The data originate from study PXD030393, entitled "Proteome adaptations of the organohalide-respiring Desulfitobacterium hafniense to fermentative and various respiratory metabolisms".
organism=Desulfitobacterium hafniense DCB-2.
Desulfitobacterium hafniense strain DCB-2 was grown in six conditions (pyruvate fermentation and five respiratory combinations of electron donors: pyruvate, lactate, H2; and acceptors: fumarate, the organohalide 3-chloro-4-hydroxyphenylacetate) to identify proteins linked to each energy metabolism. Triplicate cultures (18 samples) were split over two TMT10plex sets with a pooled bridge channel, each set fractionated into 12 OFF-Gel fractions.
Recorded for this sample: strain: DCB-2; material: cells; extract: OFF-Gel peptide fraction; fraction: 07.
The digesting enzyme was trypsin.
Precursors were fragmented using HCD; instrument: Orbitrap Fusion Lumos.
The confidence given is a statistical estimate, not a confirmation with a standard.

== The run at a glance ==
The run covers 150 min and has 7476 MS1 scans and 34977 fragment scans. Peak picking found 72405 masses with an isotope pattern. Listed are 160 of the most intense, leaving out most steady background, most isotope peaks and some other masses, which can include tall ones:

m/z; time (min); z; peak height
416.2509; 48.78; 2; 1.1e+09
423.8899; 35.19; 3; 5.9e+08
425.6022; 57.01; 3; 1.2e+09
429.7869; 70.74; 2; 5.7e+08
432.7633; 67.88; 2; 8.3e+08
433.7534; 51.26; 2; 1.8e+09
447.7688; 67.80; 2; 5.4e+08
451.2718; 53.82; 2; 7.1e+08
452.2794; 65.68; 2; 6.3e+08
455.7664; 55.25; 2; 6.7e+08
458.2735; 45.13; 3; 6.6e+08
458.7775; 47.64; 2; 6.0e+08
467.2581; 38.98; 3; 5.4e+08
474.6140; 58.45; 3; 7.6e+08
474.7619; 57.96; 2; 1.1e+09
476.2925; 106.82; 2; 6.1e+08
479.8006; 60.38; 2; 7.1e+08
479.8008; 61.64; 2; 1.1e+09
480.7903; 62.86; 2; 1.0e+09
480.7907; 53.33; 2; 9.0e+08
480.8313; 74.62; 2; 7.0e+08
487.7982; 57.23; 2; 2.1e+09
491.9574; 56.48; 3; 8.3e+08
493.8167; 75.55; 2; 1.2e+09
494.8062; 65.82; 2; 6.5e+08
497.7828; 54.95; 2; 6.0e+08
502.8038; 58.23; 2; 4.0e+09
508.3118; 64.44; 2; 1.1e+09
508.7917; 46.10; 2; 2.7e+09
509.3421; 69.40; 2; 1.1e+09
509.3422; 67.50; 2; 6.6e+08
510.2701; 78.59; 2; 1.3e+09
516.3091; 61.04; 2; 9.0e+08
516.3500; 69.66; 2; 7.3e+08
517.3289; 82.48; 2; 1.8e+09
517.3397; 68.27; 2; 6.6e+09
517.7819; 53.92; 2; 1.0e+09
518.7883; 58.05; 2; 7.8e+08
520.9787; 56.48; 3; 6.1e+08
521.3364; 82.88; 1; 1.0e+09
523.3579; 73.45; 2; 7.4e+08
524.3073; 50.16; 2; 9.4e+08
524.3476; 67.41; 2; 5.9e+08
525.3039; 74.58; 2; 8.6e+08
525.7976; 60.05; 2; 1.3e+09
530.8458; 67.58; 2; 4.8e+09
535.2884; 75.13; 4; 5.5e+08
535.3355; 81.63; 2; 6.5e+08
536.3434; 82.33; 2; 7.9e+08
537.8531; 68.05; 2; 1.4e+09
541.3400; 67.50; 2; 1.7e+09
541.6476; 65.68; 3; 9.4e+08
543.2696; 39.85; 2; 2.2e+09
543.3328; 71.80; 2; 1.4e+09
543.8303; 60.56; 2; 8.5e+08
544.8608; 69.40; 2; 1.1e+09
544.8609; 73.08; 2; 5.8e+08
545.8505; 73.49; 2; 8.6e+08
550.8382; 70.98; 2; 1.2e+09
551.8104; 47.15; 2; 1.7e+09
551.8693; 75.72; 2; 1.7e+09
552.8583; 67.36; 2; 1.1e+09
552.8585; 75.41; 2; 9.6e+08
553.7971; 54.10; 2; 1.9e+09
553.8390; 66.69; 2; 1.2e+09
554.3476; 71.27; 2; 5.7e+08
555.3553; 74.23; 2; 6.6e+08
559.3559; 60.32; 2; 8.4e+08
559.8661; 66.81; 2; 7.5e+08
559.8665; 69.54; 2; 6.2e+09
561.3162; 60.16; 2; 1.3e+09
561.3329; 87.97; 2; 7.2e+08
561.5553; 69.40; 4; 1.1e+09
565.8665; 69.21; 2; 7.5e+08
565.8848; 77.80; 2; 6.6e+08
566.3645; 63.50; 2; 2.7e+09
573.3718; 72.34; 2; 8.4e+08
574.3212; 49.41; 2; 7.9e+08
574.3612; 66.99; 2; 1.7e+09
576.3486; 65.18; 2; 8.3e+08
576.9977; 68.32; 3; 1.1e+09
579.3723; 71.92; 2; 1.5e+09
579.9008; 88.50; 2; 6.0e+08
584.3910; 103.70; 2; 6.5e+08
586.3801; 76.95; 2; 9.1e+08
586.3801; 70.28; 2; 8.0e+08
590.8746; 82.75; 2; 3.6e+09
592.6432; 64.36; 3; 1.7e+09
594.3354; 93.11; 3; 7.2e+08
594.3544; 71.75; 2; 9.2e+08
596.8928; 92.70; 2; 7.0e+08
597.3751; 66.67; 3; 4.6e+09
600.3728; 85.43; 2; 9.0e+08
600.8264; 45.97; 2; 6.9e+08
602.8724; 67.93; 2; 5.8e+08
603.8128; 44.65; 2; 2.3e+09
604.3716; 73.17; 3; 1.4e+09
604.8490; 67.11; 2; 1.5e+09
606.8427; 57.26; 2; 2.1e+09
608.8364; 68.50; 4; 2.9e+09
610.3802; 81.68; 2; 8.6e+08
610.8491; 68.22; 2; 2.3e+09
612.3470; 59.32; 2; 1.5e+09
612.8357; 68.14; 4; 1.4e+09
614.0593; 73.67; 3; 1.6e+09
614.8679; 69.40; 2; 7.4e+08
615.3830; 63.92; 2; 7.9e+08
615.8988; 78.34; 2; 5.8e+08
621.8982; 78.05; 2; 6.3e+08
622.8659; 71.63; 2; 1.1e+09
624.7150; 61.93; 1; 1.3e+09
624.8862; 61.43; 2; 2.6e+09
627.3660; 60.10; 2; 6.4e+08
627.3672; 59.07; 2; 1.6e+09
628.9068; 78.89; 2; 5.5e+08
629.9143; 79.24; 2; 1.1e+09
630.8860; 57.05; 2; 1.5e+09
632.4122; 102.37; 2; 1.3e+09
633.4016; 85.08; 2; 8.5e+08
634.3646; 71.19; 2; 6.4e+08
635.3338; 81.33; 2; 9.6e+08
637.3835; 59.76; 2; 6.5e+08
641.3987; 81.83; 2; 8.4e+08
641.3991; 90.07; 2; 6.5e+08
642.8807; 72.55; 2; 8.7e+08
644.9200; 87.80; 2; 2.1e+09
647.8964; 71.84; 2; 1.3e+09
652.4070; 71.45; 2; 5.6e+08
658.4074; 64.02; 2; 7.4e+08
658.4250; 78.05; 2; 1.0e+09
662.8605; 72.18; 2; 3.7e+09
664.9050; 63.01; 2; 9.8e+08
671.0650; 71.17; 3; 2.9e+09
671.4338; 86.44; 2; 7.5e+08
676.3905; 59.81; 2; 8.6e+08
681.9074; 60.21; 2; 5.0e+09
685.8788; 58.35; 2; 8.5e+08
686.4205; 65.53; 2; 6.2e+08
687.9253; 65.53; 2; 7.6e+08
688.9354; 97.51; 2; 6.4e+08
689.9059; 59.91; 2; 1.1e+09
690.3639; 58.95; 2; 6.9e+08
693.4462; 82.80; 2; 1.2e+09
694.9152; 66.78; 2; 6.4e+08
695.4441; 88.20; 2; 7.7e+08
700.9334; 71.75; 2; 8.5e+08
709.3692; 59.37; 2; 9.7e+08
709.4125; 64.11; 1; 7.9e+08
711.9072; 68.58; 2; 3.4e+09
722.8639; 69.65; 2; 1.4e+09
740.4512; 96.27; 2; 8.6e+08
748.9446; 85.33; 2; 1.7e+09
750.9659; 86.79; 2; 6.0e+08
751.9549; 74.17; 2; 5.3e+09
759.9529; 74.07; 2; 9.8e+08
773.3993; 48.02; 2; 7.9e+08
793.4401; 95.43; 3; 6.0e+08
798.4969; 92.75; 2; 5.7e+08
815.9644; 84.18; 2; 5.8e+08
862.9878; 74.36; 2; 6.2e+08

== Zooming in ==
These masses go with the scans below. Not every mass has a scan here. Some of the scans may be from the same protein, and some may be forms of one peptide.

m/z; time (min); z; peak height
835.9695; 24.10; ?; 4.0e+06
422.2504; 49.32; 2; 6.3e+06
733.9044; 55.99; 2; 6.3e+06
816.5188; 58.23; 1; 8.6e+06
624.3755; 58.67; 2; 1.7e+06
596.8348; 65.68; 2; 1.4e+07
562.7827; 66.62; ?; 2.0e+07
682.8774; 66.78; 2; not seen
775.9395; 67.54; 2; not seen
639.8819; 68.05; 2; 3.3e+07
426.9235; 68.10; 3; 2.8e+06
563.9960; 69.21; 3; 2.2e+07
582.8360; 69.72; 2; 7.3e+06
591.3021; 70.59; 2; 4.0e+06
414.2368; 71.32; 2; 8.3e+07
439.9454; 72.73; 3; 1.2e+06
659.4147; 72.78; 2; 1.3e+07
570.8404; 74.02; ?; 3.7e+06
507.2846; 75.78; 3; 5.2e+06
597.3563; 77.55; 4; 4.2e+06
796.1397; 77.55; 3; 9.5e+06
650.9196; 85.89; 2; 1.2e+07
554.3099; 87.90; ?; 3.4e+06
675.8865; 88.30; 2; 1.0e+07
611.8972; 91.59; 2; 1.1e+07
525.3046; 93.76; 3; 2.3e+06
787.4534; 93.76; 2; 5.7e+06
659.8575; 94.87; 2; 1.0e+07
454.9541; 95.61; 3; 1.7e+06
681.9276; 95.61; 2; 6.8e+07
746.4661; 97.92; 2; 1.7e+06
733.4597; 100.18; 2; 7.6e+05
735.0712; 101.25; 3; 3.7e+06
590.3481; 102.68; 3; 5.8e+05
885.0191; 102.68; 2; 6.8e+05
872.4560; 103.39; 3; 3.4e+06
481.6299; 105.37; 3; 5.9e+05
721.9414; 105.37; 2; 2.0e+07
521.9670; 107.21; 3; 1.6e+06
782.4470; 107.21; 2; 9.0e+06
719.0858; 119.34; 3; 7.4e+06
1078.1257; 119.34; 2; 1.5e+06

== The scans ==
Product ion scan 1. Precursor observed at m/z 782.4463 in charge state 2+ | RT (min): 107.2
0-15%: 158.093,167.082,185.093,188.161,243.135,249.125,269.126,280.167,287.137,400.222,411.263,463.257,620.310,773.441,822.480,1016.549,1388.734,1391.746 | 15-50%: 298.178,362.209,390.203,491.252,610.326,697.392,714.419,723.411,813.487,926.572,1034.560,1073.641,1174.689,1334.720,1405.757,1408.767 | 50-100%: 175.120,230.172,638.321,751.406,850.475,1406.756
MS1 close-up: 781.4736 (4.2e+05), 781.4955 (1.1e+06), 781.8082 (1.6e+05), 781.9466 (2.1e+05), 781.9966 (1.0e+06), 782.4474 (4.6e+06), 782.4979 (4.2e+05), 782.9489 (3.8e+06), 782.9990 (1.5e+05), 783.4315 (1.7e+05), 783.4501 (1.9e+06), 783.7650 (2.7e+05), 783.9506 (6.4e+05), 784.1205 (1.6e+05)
Explained peaks:
175.120	y1 +R
714.419	y6
813.487	y7 +V
926.572	y8 +I
1073.641	y9 +F
1174.689	y10 +T
390.203	b1 +[+229.1629]-C[+57.0215]
491.252	b2 +T
638.321	b3 +F
751.406	b4 +I
850.475	b5 +V
1034.560	b7 +PS
158.093	y1-NH3
287.137	y2-NH3
400.222	y3-NH3
697.392	y6-NH3
620.310	b3-H2O
1016.549	b7-H2O
362.209	a1
463.257	a2
610.326	a3
723.411	a4
822.480	a5
773.441	precursor-H2O^2+
167.082	internal PS-H2O
185.093	internal PS
243.135	internal LE
249.125	internal TF
280.167	internal PSI-H2O
298.178	internal PSI
411.263	internal PSIL
230.172	intact tag
Shortlist:
1. [+229.1629]-C[+57.0215]TFIVPSILER, very high

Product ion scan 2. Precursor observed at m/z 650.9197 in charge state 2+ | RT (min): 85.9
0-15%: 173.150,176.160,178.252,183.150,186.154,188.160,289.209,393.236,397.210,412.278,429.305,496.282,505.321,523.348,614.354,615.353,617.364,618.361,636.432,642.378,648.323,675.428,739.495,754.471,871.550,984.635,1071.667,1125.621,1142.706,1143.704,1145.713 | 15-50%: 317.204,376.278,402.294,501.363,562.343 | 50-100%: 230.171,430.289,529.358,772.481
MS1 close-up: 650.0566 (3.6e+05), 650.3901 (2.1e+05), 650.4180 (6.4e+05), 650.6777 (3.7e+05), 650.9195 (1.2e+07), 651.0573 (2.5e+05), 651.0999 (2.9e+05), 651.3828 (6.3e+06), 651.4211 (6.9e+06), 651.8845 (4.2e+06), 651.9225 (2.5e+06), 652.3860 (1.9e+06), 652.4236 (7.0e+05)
Explained peaks:
376.278	y1 +K[+229.1629]
505.321	y2 +E
562.343	y3 +G
675.428	y4 +L
772.481	y5 +P
871.550	y6 +V
984.635	y7 +L
317.204	b1 +[+229.1629]-S
430.289	b2 +L
529.358	b3 +V
739.495	b5 +PL
754.471	y5-H2O
412.278	b2-H2O
289.209	a1
402.294	a2
501.363	a3
397.210	internal PLGE
230.171	intact tag
Shortlist:
1. [+229.1629]-SLVPLGEK[+229.1629], very high

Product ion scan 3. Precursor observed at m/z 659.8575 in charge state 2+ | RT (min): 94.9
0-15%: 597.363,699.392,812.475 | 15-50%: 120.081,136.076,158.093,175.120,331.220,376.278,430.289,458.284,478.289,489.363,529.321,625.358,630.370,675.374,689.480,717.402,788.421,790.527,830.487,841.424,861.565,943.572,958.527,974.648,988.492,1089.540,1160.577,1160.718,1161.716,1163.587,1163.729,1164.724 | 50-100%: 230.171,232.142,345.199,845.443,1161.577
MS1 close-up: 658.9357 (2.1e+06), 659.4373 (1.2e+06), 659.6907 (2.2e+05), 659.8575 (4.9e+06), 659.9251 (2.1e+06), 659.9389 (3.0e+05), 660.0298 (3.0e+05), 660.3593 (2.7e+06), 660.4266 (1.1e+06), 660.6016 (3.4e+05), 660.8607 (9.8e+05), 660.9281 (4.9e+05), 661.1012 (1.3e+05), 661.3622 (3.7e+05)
Explained peaks:
175.120	y1 +R
232.142	y2 +G
841.424	y7
988.492	y8 +F
331.220	b1 +[+229.1629]-T
478.289	b2 +F
625.358	b3 +F
788.421	b4 +Y
845.443	b5 +G
958.527	b6 +L
158.093	y1-NH3
597.363	a3
120.081	immonium F
136.076	immonium Y
230.171	intact tag
Shortlist:
1. [+229.1629]-TFFYGLEGR, very high

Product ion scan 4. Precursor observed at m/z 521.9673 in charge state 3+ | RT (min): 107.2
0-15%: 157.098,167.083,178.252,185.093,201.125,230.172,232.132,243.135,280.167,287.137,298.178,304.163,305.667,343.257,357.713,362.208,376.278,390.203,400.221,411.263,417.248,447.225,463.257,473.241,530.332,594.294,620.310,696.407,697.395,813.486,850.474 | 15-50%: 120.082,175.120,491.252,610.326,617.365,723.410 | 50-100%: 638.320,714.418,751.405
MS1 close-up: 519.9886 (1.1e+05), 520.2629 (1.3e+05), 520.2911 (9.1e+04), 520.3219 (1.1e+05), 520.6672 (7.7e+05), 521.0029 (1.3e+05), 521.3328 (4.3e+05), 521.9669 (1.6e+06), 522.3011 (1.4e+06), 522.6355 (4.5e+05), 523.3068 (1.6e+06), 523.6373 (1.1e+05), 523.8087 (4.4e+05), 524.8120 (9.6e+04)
Same neutral mass as scan 1, at another charge and at about the same time. Shared peaks include scan 1's b1, b2, b3, b4, b5, y1, y6 and y7.
Explained peaks:
175.120	y1 +R
304.163	y2 +E
417.248	y3 +L
530.332	y4 +I
617.365	y5 +S
714.418	y6 +P
357.713	y6^2+
813.486	y7 +V
390.203	b1 +[+229.1629]-C[+57.0215]
491.252	b2 +T
638.320	b3 +F
751.405	b4 +I
850.474	b5 +V
287.137	y2-NH3
400.221	y3-NH3
696.407	y6-H2O
697.395	y6-NH3
473.241	b2-H2O
620.310	b3-H2O
362.208	a1
463.257	a2
610.326	a3
723.410	a4
157.098	internal PS-CO
167.083	internal PS-H2O
185.093	internal PS
201.125	internal SI
243.135	internal LE
280.167	internal PSI-H2O
298.178	internal PSI
411.263	internal PSIL
120.082	immonium F
230.172	intact tag
Shortlist:
1. [+229.1629]-C[+57.0215]TFIVPSILER, very high

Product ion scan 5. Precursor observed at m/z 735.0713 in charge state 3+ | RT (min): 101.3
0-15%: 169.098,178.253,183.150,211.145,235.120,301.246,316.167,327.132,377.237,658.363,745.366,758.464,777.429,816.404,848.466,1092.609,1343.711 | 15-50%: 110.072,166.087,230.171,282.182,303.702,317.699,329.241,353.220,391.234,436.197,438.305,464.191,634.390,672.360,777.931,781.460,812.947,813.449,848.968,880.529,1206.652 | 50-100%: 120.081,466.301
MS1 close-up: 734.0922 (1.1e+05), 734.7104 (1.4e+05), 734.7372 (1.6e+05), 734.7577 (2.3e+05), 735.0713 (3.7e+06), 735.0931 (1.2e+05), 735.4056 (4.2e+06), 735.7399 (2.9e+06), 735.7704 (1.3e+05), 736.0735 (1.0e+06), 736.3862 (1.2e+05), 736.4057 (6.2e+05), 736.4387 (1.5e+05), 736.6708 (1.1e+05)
Explained peaks:
166.087	y1 +F
329.241	b1 +[+229.1629]-V
466.301	b2 +H
282.182	b3^2+ +P
634.390	b4 +A
317.699	b4^2+
781.460	b5 +F
391.234	b5^2+
880.529	b6 +V
1092.609	b8 +PD
1206.652	b9 +N
1343.711	b10 +H
672.360	b10^2+
777.429	b12^2+ +PL
812.947	b13^2+ +A
848.466	b14^2+ +A
301.246	a1
438.305	a2
169.098	internal PA
183.150	internal PL-CO
211.145	internal PL
235.120	internal HP
316.167	internal PAF
327.132	internal PDN
353.220	internal PLAA
464.191	internal PDNH
110.072	immonium H
120.081	immonium F
230.171	intact tag
777.931	b12^2+ isotope
813.449	b13^2+ isotope
848.968	b14^2+ isotope
Shortlist:
1. [+229.1629]-VHPAFVPDNHPLAAVSGVF, very high

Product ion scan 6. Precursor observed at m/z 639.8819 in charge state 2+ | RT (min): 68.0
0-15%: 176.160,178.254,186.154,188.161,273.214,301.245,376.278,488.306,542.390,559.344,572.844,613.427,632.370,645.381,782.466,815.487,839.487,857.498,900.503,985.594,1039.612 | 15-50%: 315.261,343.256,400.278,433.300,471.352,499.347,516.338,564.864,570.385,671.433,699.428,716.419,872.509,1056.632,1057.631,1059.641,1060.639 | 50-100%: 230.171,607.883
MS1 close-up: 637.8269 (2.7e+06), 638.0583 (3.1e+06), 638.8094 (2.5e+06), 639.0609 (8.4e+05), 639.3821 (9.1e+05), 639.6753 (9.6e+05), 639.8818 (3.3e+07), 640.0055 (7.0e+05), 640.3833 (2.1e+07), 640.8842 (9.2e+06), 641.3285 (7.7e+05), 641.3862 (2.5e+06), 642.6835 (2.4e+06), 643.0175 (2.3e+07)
Explained peaks:
376.278	y1 +K[+229.1629]
433.300	y2 +G
343.256	b1 +[+229.1629]-L
400.278	b2 +G
499.347	b3 +V
570.385	b4 +A
699.428	b5 +E
516.338	y3-CH4SO
645.381	y4-CH4SO
716.419	y5-CH4SO
815.487	y6-CH4SO
872.509	y7-CH4SO
782.466	b6-CH4SO
839.487	b7-CH4SO
315.261	a1
471.352	a3
542.390	a4
671.433	a5
607.883	precursor-CH4SO^2+
230.171	intact tag
Shortlist:
1. [+229.1629]-LGVAEM[+15.9949]GK[+229.1629], very high

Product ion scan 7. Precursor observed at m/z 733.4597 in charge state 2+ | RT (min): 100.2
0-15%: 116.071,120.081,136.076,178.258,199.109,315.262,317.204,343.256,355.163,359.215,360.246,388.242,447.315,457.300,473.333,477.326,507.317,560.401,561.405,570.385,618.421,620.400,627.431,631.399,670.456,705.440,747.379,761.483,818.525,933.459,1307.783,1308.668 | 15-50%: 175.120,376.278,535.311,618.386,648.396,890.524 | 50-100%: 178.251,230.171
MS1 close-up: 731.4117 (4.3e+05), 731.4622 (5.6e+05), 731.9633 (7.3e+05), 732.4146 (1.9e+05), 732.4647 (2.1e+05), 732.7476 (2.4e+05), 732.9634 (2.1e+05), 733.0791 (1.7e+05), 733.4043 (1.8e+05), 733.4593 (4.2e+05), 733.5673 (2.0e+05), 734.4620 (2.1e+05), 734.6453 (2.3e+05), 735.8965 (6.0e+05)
Explained peaks:
376.278	y1 +K[+229.1629]
477.326	y2 +T
705.440	y4 +EV
818.525	y5 +I
317.204	b1 +[+229.1629]-S
388.242	b2 +A
535.311	b3 +F
648.396	b4 +L
761.483	b5 +I
890.524	b6 +E
457.300	y6-H2O^2+
360.246	a2
507.317	a3
620.400	a4
120.081	immonium F
230.171	intact tag
Shortlist:
1. [+229.1629]-SAFLIEVTK[+229.1629], high

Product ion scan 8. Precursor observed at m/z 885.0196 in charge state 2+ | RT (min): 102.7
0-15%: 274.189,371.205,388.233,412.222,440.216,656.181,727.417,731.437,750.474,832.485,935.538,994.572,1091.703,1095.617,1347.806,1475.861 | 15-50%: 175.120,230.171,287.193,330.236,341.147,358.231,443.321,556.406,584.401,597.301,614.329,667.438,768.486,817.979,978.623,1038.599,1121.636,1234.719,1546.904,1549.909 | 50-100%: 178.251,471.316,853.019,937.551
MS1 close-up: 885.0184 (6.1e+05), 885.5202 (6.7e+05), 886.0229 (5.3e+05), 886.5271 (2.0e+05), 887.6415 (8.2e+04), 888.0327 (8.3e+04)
Explained peaks:
175.120	y1 +R
274.189	y2 +V
388.233	y3 +N
614.329	y5 +PE
727.417	y6 +L
937.551	y8 +PL
1038.599	y9 +T
287.193	b1 +[+229.1629]-G
358.231	b2 +A
471.316	b3 +L
584.401	b4 +L
731.437	b5 +M[+15.9949]
832.485	b6 +T
371.205	y3-NH3
597.301	y5-NH3
1121.636	y10-CH4SO
1234.719	y11-CH4SO
1347.806	y12-CH4SO
667.438	b5-CH4SO
768.486	b6-CH4SO
978.623	b8-CH4SO
1091.703	b9-CH4SO
330.236	a2
443.321	a3
556.406	a4
853.019	precursor-CH4SO^2+
341.147	internal PEN
440.216	internal PENV
230.171	intact tag
Shortlist:
1. [+229.1629]-GALLM[+15.9949]TPLLPENVR, very high

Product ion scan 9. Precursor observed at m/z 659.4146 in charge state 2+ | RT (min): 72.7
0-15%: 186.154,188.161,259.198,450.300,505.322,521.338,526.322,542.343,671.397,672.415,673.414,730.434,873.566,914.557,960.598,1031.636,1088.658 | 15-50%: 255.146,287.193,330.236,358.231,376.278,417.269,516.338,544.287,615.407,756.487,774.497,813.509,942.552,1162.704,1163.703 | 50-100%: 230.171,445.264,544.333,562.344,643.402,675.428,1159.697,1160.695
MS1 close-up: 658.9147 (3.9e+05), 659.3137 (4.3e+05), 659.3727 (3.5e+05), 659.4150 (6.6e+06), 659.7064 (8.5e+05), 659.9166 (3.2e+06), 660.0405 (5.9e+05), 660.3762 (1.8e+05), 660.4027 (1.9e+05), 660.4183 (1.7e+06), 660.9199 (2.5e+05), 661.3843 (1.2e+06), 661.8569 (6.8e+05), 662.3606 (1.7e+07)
Explained peaks:
376.278	y1 +K[+229.1629]
505.322	y2 +E
562.344	y3 +G
675.428	y4 +I
774.497	y5 +V
873.566	y6 +V
960.598	y7 +S
1031.636	y8 +A
287.193	b1 +[+229.1629]-G
358.231	b2 +A
445.264	b3 +S
544.333	b4 +V
643.402	b5 +V
756.487	b6 +I
813.509	b7 +G
942.552	b8 +E
526.322	b4-H2O
259.198	a1
330.236	a2
417.269	a3
516.338	a4
615.407	a5
914.557	a8
230.171	intact tag
Shortlist:
1. [+229.1629]-GASVVIGEK[+229.1629], very high

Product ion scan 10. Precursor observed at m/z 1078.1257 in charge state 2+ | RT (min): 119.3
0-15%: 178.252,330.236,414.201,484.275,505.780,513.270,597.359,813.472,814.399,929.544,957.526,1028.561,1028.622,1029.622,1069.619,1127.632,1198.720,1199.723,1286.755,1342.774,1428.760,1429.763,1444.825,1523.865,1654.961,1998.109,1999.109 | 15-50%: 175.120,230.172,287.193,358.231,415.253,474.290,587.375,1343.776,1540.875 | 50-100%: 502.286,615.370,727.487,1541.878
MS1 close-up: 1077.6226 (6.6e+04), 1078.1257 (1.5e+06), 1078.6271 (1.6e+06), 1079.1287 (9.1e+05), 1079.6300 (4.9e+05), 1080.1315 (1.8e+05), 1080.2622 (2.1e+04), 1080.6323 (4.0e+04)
Explained peaks:
175.120	y1 +R
727.487	y6
929.544	y8 +SD
1028.622	y9 +V
1198.720	y11 +AV
1342.774	y13 +GS
1540.875	y15 +PT
287.193	b1 +[+229.1629]-G
358.231	b2 +A
415.253	b3 +G
502.286	b4 +S
615.370	b5 +L
813.472	b7 +PT
957.526	b9 +GS
1028.561	b10 +A
1127.632	b11 +V
1428.760	b14 +VSD
484.275	b4-H2O
597.359	b5-H2O
330.236	a2
474.290	a4
587.375	a5
1069.619	precursor-NH3^2+
414.201	internal PTGSA
513.270	internal PTGSAV
230.172	intact tag
1029.622	y9 isotope
1199.723	y11 isotope
1429.763	b14 isotope
Shortlist:
1. [+229.1629]-GAGSLPTGSAVVSDIIQVVR, very high

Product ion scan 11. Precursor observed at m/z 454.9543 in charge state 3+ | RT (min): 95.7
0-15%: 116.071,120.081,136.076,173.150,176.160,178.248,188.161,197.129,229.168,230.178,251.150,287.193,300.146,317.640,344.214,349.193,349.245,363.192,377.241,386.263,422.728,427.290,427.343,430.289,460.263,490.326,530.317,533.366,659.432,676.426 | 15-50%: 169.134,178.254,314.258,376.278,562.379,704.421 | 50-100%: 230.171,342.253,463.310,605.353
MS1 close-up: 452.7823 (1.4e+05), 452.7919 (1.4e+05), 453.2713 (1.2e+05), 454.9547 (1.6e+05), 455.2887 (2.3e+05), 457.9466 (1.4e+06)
Explained peaks:
376.278	y1 +K[+229.1629]
463.310	y2 +S
562.379	y3 +V
659.432	y4 +P
377.241	b1 +[+229.1629]-F
490.326	b2 +I
605.353	b3 +D
704.421	b4 +V
349.245	a1
676.426	a4
169.134	internal VP-CO
197.129	internal VP
120.081	immonium F
230.171	intact tag
Shortlist:
1. [+229.1629]-FIDVPVSK[+229.1629], very high

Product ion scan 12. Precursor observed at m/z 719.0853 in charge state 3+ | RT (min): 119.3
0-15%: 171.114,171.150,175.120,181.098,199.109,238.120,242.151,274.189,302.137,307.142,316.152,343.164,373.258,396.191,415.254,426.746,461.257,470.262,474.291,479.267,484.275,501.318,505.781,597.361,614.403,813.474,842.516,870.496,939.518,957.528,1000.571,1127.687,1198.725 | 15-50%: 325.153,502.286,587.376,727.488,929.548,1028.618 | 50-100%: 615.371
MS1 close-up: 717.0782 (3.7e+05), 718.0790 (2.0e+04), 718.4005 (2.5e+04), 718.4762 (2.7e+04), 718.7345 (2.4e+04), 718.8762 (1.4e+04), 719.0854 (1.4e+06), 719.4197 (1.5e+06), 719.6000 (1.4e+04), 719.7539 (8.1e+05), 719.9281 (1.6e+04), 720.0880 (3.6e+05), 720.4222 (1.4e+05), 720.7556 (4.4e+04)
Same neutral mass as scan 10, in a different charge state and at about the same time. Shared peaks include scan 10's b5, b7, b9, y1, y6, y8, y9 and y11.
Explained peaks:
175.120	y1 +R
274.189	y2 +V
373.258	y3 +V
501.318	y4 +Q
614.403	y5 +I
727.488	y6 +I
842.516	y7 +D
929.548	y8 +S
1028.618	y9 +V
1127.687	y10 +V
1198.725	y11 +A
415.254	b3 +[+229.1629]-GAG
502.286	b4 +S
615.371	b5 +L
813.474	b7 +PT
870.496	b8 +G
957.528	b9 +S
484.275	b4-H2O
597.361	b5-H2O
939.518	b9-H2O
474.291	a4
587.376	a5
171.114	internal AV
181.098	internal PT-H2O
199.109	internal PT
242.151	internal IQ
302.137	internal VSD
316.152	internal SDI
343.164	internal PTGS
470.262	internal DIIQ
Shortlist:
1. [+229.1629]-GAGSLPTGSAVVSDIIQVVR, very high

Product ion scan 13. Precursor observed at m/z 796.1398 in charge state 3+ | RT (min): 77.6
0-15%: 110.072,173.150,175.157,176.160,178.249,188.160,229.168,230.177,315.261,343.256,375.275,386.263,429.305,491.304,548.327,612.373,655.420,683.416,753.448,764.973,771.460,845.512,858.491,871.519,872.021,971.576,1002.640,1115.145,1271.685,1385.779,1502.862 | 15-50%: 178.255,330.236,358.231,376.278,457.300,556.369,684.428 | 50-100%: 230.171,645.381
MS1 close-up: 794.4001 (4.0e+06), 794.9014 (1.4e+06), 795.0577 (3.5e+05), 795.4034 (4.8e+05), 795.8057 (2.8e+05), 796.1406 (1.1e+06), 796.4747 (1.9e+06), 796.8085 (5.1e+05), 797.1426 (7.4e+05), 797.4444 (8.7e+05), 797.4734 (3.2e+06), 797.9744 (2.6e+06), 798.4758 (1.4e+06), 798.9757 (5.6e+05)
Explained peaks:
376.278	y1 +K[+229.1629]
491.304	y2 +D
548.327	y3 +G
645.381	y4 +P
1002.640	y5 +K[+229.1629]
1502.862	y10
358.231	b1 +[+229.1629]-Q
457.300	b2 +V
556.369	b3 +V
684.428	b4 +Q
771.460	b5 +S
971.576	b7 +IS
1271.685	b10 +NGE
871.519	b12^2+ +LK[+229.1629]
753.448	b5-H2O
330.236	a1
429.305	a2
230.171	intact tag
872.021	b12^2+ isotope
Shortlist:
1. [+229.1629]-QVVQSISNGELK[+229.1629]PGDK[+229.1629], very high

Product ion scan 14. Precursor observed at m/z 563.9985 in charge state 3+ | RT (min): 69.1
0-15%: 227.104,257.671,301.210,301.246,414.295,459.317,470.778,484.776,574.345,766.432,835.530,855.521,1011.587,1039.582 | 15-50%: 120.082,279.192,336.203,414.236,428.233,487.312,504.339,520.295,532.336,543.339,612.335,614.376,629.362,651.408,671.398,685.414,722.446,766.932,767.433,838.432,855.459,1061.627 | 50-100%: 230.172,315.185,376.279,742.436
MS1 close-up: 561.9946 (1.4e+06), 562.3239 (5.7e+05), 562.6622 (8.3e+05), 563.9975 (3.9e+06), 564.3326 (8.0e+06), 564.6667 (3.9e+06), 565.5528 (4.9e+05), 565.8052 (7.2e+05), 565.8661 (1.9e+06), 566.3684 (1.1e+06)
Explained peaks:
376.279	y1 +K[+229.1629]
504.339	y2 +Q
651.408	y3 +F
722.446	y4 +A
835.530	y5 +L
1061.627	y7 +PE
257.671	b2^2+ +[+229.1629]-QR
629.362	b3 +D
315.185	b3^2+
855.459	b5 +PE
428.233	b5^2+
484.776	b6^2+ +L
1039.582	b7 +A
520.295	b7^2+
487.312	y2-NH3
612.335	b3-NH3
838.432	b5-NH3
1011.587	a7
227.104	internal PE
120.082	immonium F
230.172	intact tag
Shortlist:
1. [+229.1629]-QRDPELAFQK[+229.1629], very high

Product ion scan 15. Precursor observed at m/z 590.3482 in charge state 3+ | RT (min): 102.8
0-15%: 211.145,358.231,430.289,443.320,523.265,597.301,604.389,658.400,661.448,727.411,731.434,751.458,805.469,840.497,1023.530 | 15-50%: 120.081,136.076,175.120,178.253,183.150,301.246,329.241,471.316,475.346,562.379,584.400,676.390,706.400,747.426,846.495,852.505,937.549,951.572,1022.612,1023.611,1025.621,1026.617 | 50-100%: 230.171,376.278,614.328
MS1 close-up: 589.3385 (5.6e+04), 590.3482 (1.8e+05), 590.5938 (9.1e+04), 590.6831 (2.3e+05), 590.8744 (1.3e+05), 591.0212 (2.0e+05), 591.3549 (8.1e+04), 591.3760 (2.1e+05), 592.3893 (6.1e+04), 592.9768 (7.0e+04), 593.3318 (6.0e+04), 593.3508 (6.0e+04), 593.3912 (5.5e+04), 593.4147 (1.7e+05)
The same neutral mass as scan 8, in a different charge state and at about the same time. Recurring here: that scan's b2, b3, b4, b5, y1, y5, y6 and y8.
Explained peaks:
175.120	y1 +R
614.328	y5
727.411	y6 +L
840.497	y7 +L
937.549	y8 +P
706.400	y12^2+
358.231	b2 +[+229.1629]-GA
471.316	b3 +L
584.400	b4 +L
731.434	b5 +M[+15.9949]
597.301	y5-NH3
443.320	a3
230.171	intact tag
Shortlist:
1. [+229.1629]-GALLM[+15.9949]TPLLPENVR, very high

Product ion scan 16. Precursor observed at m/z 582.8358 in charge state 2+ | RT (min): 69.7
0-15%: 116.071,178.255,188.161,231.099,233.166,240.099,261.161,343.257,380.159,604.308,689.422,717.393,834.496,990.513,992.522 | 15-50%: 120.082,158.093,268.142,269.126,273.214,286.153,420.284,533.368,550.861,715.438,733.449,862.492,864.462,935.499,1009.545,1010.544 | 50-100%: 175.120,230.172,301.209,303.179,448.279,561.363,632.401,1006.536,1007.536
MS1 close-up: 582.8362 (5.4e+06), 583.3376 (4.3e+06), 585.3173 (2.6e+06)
Explained peaks:
175.120	y1 +R
303.179	y2 +Q
604.308	y5 +ATE
717.393	y6 +L
864.462	y7 +F
301.209	b1 +[+229.1629]-A
448.279	b2 +F
561.363	b3 +L
632.401	b4 +A
733.449	b5 +T
862.492	b6 +E
158.093	y1-NH3
286.153	y2-NH3
715.438	b5-H2O
273.214	a1
420.284	a2
533.368	a3
834.496	a6
231.099	internal TE
233.166	internal FL-CO
261.161	internal FL
120.082	immonium F
230.172	intact tag
Shortlist:
1. [+229.1629]-AFLATEQR, very high

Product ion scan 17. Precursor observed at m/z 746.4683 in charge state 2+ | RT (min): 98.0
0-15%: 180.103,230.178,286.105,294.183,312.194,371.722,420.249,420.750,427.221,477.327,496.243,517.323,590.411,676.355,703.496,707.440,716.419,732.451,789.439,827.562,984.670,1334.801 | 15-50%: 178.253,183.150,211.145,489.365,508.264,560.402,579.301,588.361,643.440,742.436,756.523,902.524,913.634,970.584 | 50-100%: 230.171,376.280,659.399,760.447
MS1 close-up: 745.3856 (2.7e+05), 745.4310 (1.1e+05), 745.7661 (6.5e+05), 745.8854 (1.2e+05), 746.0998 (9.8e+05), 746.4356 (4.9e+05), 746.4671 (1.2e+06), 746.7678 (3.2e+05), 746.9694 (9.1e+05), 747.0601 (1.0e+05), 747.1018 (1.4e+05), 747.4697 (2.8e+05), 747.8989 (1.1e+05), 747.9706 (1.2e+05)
Explained peaks:
376.280	y1 +K[+229.1629]
477.327	y2 +T
590.411	y3 +L
703.496	y4 +L
913.634	y6 +PI
984.670	y7 +A
508.264	b2 +[+229.1629]-YD
579.301	b3 +A
676.355	b4 +P
789.439	b5 +I
902.524	b6 +L
230.171	intact tag
Shortlist:
1. [+229.1629]-YDAPILLTK[+229.1629], very high

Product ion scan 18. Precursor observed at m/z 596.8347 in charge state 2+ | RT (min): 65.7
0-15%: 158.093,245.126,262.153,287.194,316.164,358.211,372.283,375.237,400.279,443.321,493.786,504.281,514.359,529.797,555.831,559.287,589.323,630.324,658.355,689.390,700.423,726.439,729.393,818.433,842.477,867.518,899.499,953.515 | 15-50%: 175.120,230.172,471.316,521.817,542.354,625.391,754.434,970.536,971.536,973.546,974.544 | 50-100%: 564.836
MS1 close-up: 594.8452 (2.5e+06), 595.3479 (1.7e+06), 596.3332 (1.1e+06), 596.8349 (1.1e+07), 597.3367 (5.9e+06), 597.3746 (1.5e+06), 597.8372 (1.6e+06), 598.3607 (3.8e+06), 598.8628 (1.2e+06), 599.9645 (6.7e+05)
Explained peaks:
175.120	y1 +R
262.153	y2 +S
375.237	y3 +L
504.281	y4 +E
287.194	b1 +[+229.1629]-G
400.279	b2 +L
471.316	b3 +A
542.354	b4 +A
689.390	b5 +M[+15.9949]
818.433	b6 +E
158.093	y1-NH3
245.126	y2-NH3
358.211	y3-NH3
658.355	y6-CH4SO
729.393	y7-CH4SO
842.477	y8-CH4SO
625.391	b5-CH4SO
754.434	b6-CH4SO
867.518	b7-CH4SO
372.283	a2
443.321	a3
514.359	a4
564.836	precursor-CH4SO^2+
230.172	intact tag
Shortlist:
1. [+229.1629]-GLAAM[+15.9949]ELSR, very high

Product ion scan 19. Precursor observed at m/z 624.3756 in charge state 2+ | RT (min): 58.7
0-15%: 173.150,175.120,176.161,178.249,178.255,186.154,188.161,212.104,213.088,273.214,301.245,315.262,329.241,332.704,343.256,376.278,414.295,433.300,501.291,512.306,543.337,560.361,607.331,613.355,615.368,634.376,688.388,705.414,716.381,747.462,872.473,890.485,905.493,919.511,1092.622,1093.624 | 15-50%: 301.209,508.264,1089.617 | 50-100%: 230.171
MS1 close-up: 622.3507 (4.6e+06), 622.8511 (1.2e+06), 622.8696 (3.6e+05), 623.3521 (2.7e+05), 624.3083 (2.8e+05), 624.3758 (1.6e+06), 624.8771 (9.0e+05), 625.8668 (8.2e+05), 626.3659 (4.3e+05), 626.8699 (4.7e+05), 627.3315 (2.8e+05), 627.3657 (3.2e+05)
Explained peaks:
376.278	y1 +K[+229.1629]
634.376	y4 +SGN
705.414	y5 +A
905.493	y7 +AE
343.256	b1 +[+229.1629]-I
414.295	b2 +A
543.337	b3 +E
872.473	b7
688.388	y5-NH3
315.262	a1
615.368	precursor-H2O^2+
230.171	intact tag
Shortlist:
1. [+229.1629]-IAEASGNK[+229.1629], very high

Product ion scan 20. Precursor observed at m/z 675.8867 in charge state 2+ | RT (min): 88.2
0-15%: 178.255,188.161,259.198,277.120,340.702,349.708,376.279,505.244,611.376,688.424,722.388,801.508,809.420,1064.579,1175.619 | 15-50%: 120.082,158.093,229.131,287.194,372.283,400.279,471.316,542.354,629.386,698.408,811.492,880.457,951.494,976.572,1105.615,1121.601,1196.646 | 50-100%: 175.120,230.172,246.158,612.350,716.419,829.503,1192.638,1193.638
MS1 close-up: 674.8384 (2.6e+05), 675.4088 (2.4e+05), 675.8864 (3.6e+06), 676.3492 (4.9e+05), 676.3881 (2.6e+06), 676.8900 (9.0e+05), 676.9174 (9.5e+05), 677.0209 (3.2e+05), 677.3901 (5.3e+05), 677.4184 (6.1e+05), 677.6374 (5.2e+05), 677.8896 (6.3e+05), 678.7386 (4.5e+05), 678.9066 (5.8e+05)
Explained peaks:
175.120	y1 +R
246.158	y2 +A
722.388	y6
809.420	y7 +S
880.457	y8 +A
951.494	y9 +A
1064.579	y10 +I
287.194	b1 +[+229.1629]-G
400.279	b2 +I
471.316	b3 +A
542.354	b4 +A
629.386	b5 +S
716.419	b6 +S
829.503	b7 +L
976.572	b8 +F
1105.615	b9 +E
158.093	y1-NH3
229.131	y2-NH3
505.244	y4-NH3
611.376	b5-H2O
698.408	b6-H2O
811.492	b7-H2O
259.198	a1
372.283	a2
688.424	a6
801.508	a7
277.120	internal FE
120.082	immonium F
230.172	intact tag
Shortlist:
1. [+229.1629]-GIAASSLFEAR, very high

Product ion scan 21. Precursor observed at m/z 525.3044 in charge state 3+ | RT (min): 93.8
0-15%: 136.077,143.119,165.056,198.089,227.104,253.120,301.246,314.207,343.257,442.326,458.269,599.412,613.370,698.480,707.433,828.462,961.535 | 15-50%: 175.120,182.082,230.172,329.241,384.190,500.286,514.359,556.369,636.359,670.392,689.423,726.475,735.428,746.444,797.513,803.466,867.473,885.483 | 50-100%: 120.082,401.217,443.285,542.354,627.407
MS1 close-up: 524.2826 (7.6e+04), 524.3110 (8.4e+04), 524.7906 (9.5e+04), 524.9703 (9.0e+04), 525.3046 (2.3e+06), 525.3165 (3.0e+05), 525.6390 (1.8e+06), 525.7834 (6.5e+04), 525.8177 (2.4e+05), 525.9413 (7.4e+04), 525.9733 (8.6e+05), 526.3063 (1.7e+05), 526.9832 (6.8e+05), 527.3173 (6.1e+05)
Explained peaks:
175.120	y1 +R
401.217	y3 +PE
500.286	y4 +V
613.370	y5 +I
670.392	y6 +G
828.462	y8 +GT
885.483	y9 +G
329.241	b1 +[+229.1629]-V
443.285	b2 +N
542.354	b3 +V
689.423	b4 +F
746.444	b5 +G
803.466	b6 +G
961.535	b8 +TG
384.190	y3-NH3
867.473	y9-H2O
301.246	a1
514.359	a3
227.104	internal PE
120.082	immonium F
230.172	intact tag
Shortlist:
1. [+229.1629]-VNVFGGTGIVPER, very high

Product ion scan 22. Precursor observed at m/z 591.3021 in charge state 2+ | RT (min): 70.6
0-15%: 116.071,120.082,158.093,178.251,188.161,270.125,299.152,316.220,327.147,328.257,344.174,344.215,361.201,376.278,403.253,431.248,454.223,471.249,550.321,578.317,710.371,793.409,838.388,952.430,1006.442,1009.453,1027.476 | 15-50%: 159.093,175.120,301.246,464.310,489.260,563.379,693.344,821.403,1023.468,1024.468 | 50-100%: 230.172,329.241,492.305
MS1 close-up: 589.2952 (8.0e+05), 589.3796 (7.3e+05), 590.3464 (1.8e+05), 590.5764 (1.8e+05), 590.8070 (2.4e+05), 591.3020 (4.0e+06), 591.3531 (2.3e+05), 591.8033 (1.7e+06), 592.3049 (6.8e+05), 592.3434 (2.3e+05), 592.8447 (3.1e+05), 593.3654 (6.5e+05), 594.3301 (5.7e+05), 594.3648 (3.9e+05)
Explained peaks:
175.120	y1 +R
361.201	y2 +W
489.260	y3 +Q
838.388	y6 +SFD
344.215	b1 +[+229.1629]-N
431.248	b2 +S
578.317	b3 +F
693.344	b4 +D
821.403	b5 +Q
158.093	y1-NH3
344.174	y2-NH3
471.249	y3-H2O
316.220	a1
403.253	a2
550.321	a3
793.409	a5
120.082	immonium F
159.093	immonium W
230.172	intact tag
Shortlist:
1. [+229.1629]-NSFDQWR, very high

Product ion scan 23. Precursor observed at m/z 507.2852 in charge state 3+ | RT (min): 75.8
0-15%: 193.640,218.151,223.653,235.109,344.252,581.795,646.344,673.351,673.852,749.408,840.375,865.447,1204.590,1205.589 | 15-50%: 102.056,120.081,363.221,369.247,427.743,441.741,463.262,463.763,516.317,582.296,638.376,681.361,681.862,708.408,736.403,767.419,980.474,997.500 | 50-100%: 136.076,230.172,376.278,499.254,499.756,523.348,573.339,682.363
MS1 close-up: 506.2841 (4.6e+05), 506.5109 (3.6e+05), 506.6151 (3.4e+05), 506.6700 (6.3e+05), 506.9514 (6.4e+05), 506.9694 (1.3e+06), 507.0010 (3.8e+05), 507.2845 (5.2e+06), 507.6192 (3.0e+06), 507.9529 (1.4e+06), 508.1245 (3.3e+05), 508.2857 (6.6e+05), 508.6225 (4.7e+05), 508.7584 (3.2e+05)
Explained peaks:
376.278	y1 +K[+229.1629]
523.348	y2 +F
638.376	y3 +D
767.419	y4 +E
193.640	b1^2+ +[+229.1629]-R
441.741	b5^2+
997.500	b6 +D
499.254	b6^2+
749.408	y4-H2O
516.317	b2-NH3
573.339	b3-NH3
736.403	b4-NH3
865.447	b5-NH3
980.474	b6-NH3
102.056	immonium E
120.081	immonium F
136.076	immonium Y
230.172	intact tag
499.756	b6^2+ isotope
Shortlist:
1. [+229.1629]-RFGYEDFK[+229.1629], very high

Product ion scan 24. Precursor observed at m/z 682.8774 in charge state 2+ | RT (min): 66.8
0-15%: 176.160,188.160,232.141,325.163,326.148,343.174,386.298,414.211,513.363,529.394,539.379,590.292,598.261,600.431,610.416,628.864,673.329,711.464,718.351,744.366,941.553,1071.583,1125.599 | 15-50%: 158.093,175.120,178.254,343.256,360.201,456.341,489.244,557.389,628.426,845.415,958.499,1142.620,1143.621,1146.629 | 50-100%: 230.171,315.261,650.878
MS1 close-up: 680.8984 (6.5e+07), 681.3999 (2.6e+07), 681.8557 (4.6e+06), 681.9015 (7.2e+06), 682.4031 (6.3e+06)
Explained peaks:
175.120	y1 +R
232.141	y2 +G
360.201	y3 +Q
489.244	y4 +E
590.292	y5 +T
343.256	b1 +[+229.1629]-I
456.341	b2 +L
557.389	b3 +T
628.426	b4 +A
158.093	y1-NH3
343.174	y3-NH3
673.329	y6-CH4SO
744.366	y7-CH4SO
845.415	y8-CH4SO
958.499	y9-CH4SO
539.379	b3-H2O
610.416	b4-H2O
711.464	b5-CH4SO
941.553	b7-CH4SO
315.261	a1
529.394	a3
600.431	a4
650.878	precursor-CH4SO^2+
230.171	intact tag
Shortlist:
1. [+229.1629]-ILTAM[+15.9949]TEQGR, very high

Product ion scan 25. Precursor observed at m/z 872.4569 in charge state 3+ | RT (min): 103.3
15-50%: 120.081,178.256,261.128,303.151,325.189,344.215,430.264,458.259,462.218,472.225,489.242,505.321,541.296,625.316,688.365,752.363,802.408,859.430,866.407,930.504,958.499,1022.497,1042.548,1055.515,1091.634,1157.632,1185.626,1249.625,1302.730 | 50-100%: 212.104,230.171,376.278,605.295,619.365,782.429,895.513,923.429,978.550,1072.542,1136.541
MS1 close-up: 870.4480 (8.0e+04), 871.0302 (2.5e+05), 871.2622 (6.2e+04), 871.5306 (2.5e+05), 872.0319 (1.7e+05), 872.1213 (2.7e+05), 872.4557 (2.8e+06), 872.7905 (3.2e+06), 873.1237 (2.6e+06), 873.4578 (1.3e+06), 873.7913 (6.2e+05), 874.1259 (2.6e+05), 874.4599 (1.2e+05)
Explained peaks:
376.278	y1 +K[+229.1629]
505.321	y2 +E
619.365	y3 +N
782.429	y4 +Y
895.513	y5 +L
1042.548	y6 +M[+15.9949]
344.215	b1 +[+229.1629]-N
458.259	b2 +N
605.295	b3 +M[+15.9949]
752.363	b4 +F
866.407	b5 +N
923.429	b6 +G
1022.497	b7 +V
1136.541	b8 +N
1249.625	b9 +L
978.550	y6-CH4SO
1091.634	y7-CH4SO
1302.730	y9-CH4SO
541.296	b3-CH4SO
688.365	b4-CH4SO
802.408	b5-CH4SO
859.430	b6-CH4SO
958.499	b7-CH4SO
1072.542	b8-CH4SO
1185.626	b9-CH4SO
430.264	a2
212.104	internal PN
261.128	internal IM[+15.9949]
325.189	internal NLP
472.225	internal PNIM[+15.9949]
120.081	immonium F
230.171	intact tag
Shortlist:
1. [+229.1629]-NNM[+15.9949]FNGVNLPNIM[+15.9949]LYNEK[+229.1629], very high

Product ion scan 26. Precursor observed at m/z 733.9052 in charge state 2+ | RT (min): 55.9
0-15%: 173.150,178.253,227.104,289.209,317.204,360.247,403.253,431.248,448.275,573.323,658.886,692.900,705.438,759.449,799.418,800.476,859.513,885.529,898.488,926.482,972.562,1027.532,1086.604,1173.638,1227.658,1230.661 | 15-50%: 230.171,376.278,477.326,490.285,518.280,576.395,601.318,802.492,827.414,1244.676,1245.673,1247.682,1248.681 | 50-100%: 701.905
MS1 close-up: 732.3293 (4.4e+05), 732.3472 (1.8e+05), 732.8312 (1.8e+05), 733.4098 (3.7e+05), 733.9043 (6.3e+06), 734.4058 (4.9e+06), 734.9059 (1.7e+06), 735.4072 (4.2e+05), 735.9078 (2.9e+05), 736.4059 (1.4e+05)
Explained peaks:
376.278	y1 +K[+229.1629]
477.326	y2 +T
576.395	y3 +V
705.438	y4 +E
802.492	y5 +P
317.204	b1 +[+229.1629]-S
431.248	b2 +N
518.280	b3 +S
885.529	y6-CH4SO
972.562	y7-CH4SO
1086.604	y8-CH4SO
601.318	b4-CH4SO
827.414	b6-CH4SO
926.482	b7-CH4SO
1027.532	b8-CH4SO
289.209	a1
403.253	a2
490.285	a3
701.905	precursor-CH4SO^2+
230.171	intact tag
Shortlist:
1. [+229.1629]-SNSM[+15.9949]PEVTK[+229.1629], very high

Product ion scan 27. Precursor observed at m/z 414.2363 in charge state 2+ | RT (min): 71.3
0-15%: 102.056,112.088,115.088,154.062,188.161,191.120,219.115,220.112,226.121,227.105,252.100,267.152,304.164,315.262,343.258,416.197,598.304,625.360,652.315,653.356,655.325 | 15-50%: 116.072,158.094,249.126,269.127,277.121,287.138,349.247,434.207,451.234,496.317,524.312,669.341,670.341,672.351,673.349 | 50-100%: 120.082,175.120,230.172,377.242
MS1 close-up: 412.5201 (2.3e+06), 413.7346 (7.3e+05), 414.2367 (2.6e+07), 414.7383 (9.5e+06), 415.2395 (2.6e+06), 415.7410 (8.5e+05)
Explained peaks: no assignments
Shortlist: unknown

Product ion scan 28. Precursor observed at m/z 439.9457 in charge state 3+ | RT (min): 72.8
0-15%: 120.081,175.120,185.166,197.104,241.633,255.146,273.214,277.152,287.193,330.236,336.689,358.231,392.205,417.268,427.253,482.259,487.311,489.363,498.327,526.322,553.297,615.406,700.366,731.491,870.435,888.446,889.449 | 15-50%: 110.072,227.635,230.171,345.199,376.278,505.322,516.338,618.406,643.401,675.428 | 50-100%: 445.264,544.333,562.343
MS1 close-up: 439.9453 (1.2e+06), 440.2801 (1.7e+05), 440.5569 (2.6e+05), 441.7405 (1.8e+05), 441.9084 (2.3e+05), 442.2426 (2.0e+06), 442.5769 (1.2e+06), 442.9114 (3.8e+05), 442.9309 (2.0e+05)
Same neutral mass as scan 9, at another charge and at about the same time. Recurring here: scan 9's b2, b3, b4, b5, y1, y2, y3 and y4.
Explained peaks:
376.278	y1 +K[+229.1629]
505.322	y2 +E
562.343	y3 +G
675.428	y4 +I
287.193	b1 +[+229.1629]-G
358.231	b2 +A
445.264	b3 +S
544.333	b4 +V
643.401	b5 +V
487.311	y2-H2O
427.253	b3-H2O
526.322	b4-H2O
330.236	a2
417.268	a3
516.338	a4
615.406	a5
230.171	intact tag
Shortlist:
1. [+229.1629]-GASVVIGEK[+229.1629], very high

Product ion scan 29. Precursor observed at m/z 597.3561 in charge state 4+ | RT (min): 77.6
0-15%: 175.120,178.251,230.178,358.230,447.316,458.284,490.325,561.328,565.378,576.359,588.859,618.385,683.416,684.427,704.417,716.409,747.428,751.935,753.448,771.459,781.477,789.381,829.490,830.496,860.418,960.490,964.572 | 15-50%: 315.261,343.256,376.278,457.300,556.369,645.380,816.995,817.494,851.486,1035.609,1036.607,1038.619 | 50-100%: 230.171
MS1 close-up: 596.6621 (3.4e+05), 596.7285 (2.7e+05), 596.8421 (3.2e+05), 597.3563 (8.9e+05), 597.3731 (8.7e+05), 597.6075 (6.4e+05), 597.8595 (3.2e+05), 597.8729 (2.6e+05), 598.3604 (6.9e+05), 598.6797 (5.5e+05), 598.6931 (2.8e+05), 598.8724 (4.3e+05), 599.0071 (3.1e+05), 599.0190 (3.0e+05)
Same neutral mass as scan 13, in a different charge state and at about the same time. The peaks in common include scan 13's b1, b2, b3, b4, b5, y1 and y4.
Explained peaks:
376.278	y1 +K[+229.1629]
645.380	y4 +PGD
751.935	y10^2+
358.230	b1 +[+229.1629]-Q
457.300	b2 +V
556.369	b3 +V
684.427	b4 +Q
771.459	b5 +S
753.448	b5-H2O
230.171	intact tag
Shortlist:
1. [+229.1629]-QVVQSISNGELK[+229.1629]PGDK[+229.1629], very high

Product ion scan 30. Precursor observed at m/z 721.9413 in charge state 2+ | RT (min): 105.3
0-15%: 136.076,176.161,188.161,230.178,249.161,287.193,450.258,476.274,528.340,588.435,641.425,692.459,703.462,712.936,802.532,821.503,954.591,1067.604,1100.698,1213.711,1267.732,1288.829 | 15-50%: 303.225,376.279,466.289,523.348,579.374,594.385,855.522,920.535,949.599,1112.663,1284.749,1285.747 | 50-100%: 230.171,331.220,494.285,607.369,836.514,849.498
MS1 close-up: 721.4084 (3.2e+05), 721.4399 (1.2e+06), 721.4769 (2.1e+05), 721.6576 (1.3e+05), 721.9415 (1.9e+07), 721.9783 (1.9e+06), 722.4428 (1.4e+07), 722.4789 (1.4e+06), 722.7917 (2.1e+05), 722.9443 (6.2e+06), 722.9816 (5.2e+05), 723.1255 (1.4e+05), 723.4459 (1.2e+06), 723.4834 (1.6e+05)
Explained peaks:
376.279	y1 +K[+229.1629]
523.348	y2 +F
594.385	y3 +A
836.514	y5 +LE
949.599	y6 +I
1112.663	y7 +Y
331.220	b1 +[+229.1629]-T
494.285	b2 +Y
607.369	b3 +I
849.498	b5 +LE
920.535	b6 +A
1067.604	b7 +F
476.274	b2-H2O
303.225	a1
466.289	a2
579.374	a3
821.503	a5
712.936	precursor-H2O^2+
136.076	immonium Y
230.171	intact tag
Shortlist:
1. [+229.1629]-TYILEAFK[+229.1629], very high

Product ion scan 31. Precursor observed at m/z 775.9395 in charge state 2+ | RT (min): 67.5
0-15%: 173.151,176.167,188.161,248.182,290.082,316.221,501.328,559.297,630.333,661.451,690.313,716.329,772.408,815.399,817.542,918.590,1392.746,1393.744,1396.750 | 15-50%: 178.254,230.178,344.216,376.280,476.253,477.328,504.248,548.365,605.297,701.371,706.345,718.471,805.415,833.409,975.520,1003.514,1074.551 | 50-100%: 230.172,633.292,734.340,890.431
Explained peaks:
376.280	y1 +K[+229.1629]
477.328	y2 +T
548.365	y3 +A
661.451	y4 +I
718.471	y5 +G
817.542	y6 +V
918.590	y7 +T
344.216	b1 +[+229.1629]-N
504.248	b2 +C[+57.0215]
633.292	b3 +E
734.340	b4 +T
833.409	b5 +V
890.431	b6 +G
1003.514	b7 +I
1074.551	b8 +A
716.329	b4-H2O
815.399	b5-H2O
316.221	a1
476.253	a2
605.297	a3
706.345	a4
805.415	a5
975.520	a7
290.082	internal C[+57.0215]E
230.172	intact tag
Shortlist:
1. [+229.1629]-NC[+57.0215]ETVGIATK[+229.1629], very high

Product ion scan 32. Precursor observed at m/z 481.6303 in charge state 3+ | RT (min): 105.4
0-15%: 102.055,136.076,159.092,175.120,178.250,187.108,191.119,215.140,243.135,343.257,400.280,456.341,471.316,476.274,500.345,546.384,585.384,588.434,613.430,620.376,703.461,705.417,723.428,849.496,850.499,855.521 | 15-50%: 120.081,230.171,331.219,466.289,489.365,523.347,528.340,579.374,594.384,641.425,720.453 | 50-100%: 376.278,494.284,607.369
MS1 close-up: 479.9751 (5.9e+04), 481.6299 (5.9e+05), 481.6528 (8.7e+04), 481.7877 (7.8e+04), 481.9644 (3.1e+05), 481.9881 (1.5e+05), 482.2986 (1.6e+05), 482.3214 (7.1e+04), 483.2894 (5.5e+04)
Same neutral mass as scan 30, in a different charge state and at about the same time. Recurring here: scan 30's b1, b2, b3, b5, y1, y2 and y3.
Explained peaks:
376.278	y1 +K[+229.1629]
523.347	y2 +F
594.384	y3 +A
723.428	y4 +E
331.219	b1 +[+229.1629]-T
494.284	b2 +Y
607.369	b3 +I
720.453	b4 +L
849.496	b5 +E
705.417	y4-H2O
476.274	b2-H2O
466.289	a2
579.374	a3
215.140	internal LE-CO
243.135	internal LE
102.055	immonium E
120.081	immonium F
136.076	immonium Y
230.171	intact tag
850.499	b5 isotope
Shortlist:
1. [+229.1629]-TYILEAFK[+229.1629], very high

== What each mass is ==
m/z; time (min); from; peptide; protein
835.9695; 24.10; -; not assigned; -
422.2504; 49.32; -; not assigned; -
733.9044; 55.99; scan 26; [+229.1629]-SNSM[+15.9949]PEVTK[+229.1629]; Ig domain protein group 2 domain protein (B8FQK0)
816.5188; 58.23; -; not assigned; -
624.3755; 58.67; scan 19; [+229.1629]-IAEASGNK[+229.1629]; GntR domain protein (B8FVL6)
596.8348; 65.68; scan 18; [+229.1629]-GLAAM[+15.9949]ELSR; murF
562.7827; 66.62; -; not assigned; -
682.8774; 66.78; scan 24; [+229.1629]-ILTAM[+15.9949]TEQGR; Homoserine dehydrogenase (B8FU93)
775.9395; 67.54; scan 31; [+229.1629]-NC[+57.0215]ETVGIATK[+229.1629]; folD
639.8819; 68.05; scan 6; [+229.1629]-LGVAEM[+15.9949]GK[+229.1629]; Carboxynorspermidine decarboxylase (B8FP81)
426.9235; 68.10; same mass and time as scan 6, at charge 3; [+229.1629]-LGVAEM[+15.9949]GK[+229.1629]; Carboxynorspermidine decarboxylase (B8FP81)
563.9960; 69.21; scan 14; [+229.1629]-QRDPELAFQK[+229.1629]; GntR domain protein (B8FVL6)
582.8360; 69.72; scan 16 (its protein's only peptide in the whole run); [+229.1629]-AFLATEQR; Formamidopyrimidine-DNA glycosylase (B8FW39) (rests on one peptide)
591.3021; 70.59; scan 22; [+229.1629]-NSFDQWR; Carboxynorspermidine decarboxylase (B8FP81)
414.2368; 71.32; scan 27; not assigned; -
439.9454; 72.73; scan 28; [+229.1629]-GASVVIGEK[+229.1629]; murF
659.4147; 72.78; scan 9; [+229.1629]-GASVVIGEK[+229.1629]; murF
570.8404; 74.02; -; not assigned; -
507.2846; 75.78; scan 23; [+229.1629]-RFGYEDFK[+229.1629]; Carboxynorspermidine decarboxylase (B8FP81)
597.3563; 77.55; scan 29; [+229.1629]-QVVQSISNGELK[+229.1629]PGDK[+229.1629]; GntR domain protein (B8FVL6)
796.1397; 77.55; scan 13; [+229.1629]-QVVQSISNGELK[+229.1629]PGDK[+229.1629]; GntR domain protein (B8FVL6)
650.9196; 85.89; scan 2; [+229.1629]-SLVPLGEK[+229.1629]; murF
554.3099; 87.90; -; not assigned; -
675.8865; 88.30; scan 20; [+229.1629]-GIAASSLFEAR; Carboxynorspermidine decarboxylase (B8FP81)
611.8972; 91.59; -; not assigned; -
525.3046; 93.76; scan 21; [+229.1629]-VNVFGGTGIVPER; Ig domain protein group 2 domain protein (B8FQK0)
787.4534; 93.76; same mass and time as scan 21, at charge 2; [+229.1629]-VNVFGGTGIVPER; Ig domain protein group 2 domain protein (B8FQK0)
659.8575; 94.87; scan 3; [+229.1629]-TFFYGLEGR; murF
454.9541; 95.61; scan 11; [+229.1629]-FIDVPVSK[+229.1629]; pyrG
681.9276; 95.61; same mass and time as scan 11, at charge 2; [+229.1629]-FIDVPVSK[+229.1629]; pyrG
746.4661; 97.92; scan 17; [+229.1629]-YDAPILLTK[+229.1629]; Ig domain protein group 2 domain protein (B8FQK0)
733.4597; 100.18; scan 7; [+229.1629]-SAFLIEVTK[+229.1629]; -
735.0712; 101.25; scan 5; [+229.1629]-VHPAFVPDNHPLAAVSGVF; Homoserine dehydrogenase (B8FU93)
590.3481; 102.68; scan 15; [+229.1629]-GALLM[+15.9949]TPLLPENVR; Anti-sigma-W factor RsiW (B8FSR9)
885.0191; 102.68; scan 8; [+229.1629]-GALLM[+15.9949]TPLLPENVR; Anti-sigma-W factor RsiW (B8FSR9)
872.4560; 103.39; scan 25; [+229.1629]-NNM[+15.9949]FNGVNLPNIM[+15.9949]LYNEK[+229.1629]; Carboxynorspermidine decarboxylase (B8FP81)
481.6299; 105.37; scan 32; [+229.1629]-TYILEAFK[+229.1629]; Homoserine dehydrogenase (B8FU93)
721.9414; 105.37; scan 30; [+229.1629]-TYILEAFK[+229.1629]; Homoserine dehydrogenase (B8FU93)
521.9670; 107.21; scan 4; [+229.1629]-C[+57.0215]TFIVPSILER; precorrin-2 dehydrogenase (B8G2M4)
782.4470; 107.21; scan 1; [+229.1629]-C[+57.0215]TFIVPSILER; precorrin-2 dehydrogenase (B8G2M4)
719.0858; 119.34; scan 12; [+229.1629]-GAGSLPTGSAVVSDIIQVVR; Homoserine dehydrogenase (B8FU93)
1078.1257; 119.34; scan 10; [+229.1629]-GAGSLPTGSAVVSDIIQVVR; Homoserine dehydrogenase (B8FU93)

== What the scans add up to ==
- Scans 2, 3, 9, 18 and 28: 4 peptides of UDP-N-acetylmuramoyl-tripeptide--D-alanyl-D-alanine ligase (murF, B8FT60). These scans cover residues 60-68, 243-251, 282-289 and 330-338 of its 482 residues.
- Scans 5, 10, 12, 24, 30 and 32: 4 peptides of Homoserine dehydrogenase (Dhaf_2479, B8FU93). These scans cover residues 87-94, 164-173, 262-280 and 299-318 of its 431 residues.
- Scans 6, 20, 22, 23 and 25: 5 peptides of Carboxynorspermidine decarboxylase (Dhaf_1556, B8FP81). These scans cover residues 58-76, 103-109, 340-357 and 365-372 of its 376 residues.
- Scans 13, 14, 19 and 29: 3 peptides of GntR domain protein (Dhaf_4413, B8FVL6). These scans cover residues 18-33, 157-164 and 207-216 of its 241 residues.
- Scans 17, 21 and 26: 3 peptides of Ig domain protein group 2 domain protein (Dhaf_1849, B8FQK0). These scans cover residues 113-130 and 340-352 of its 600 residues.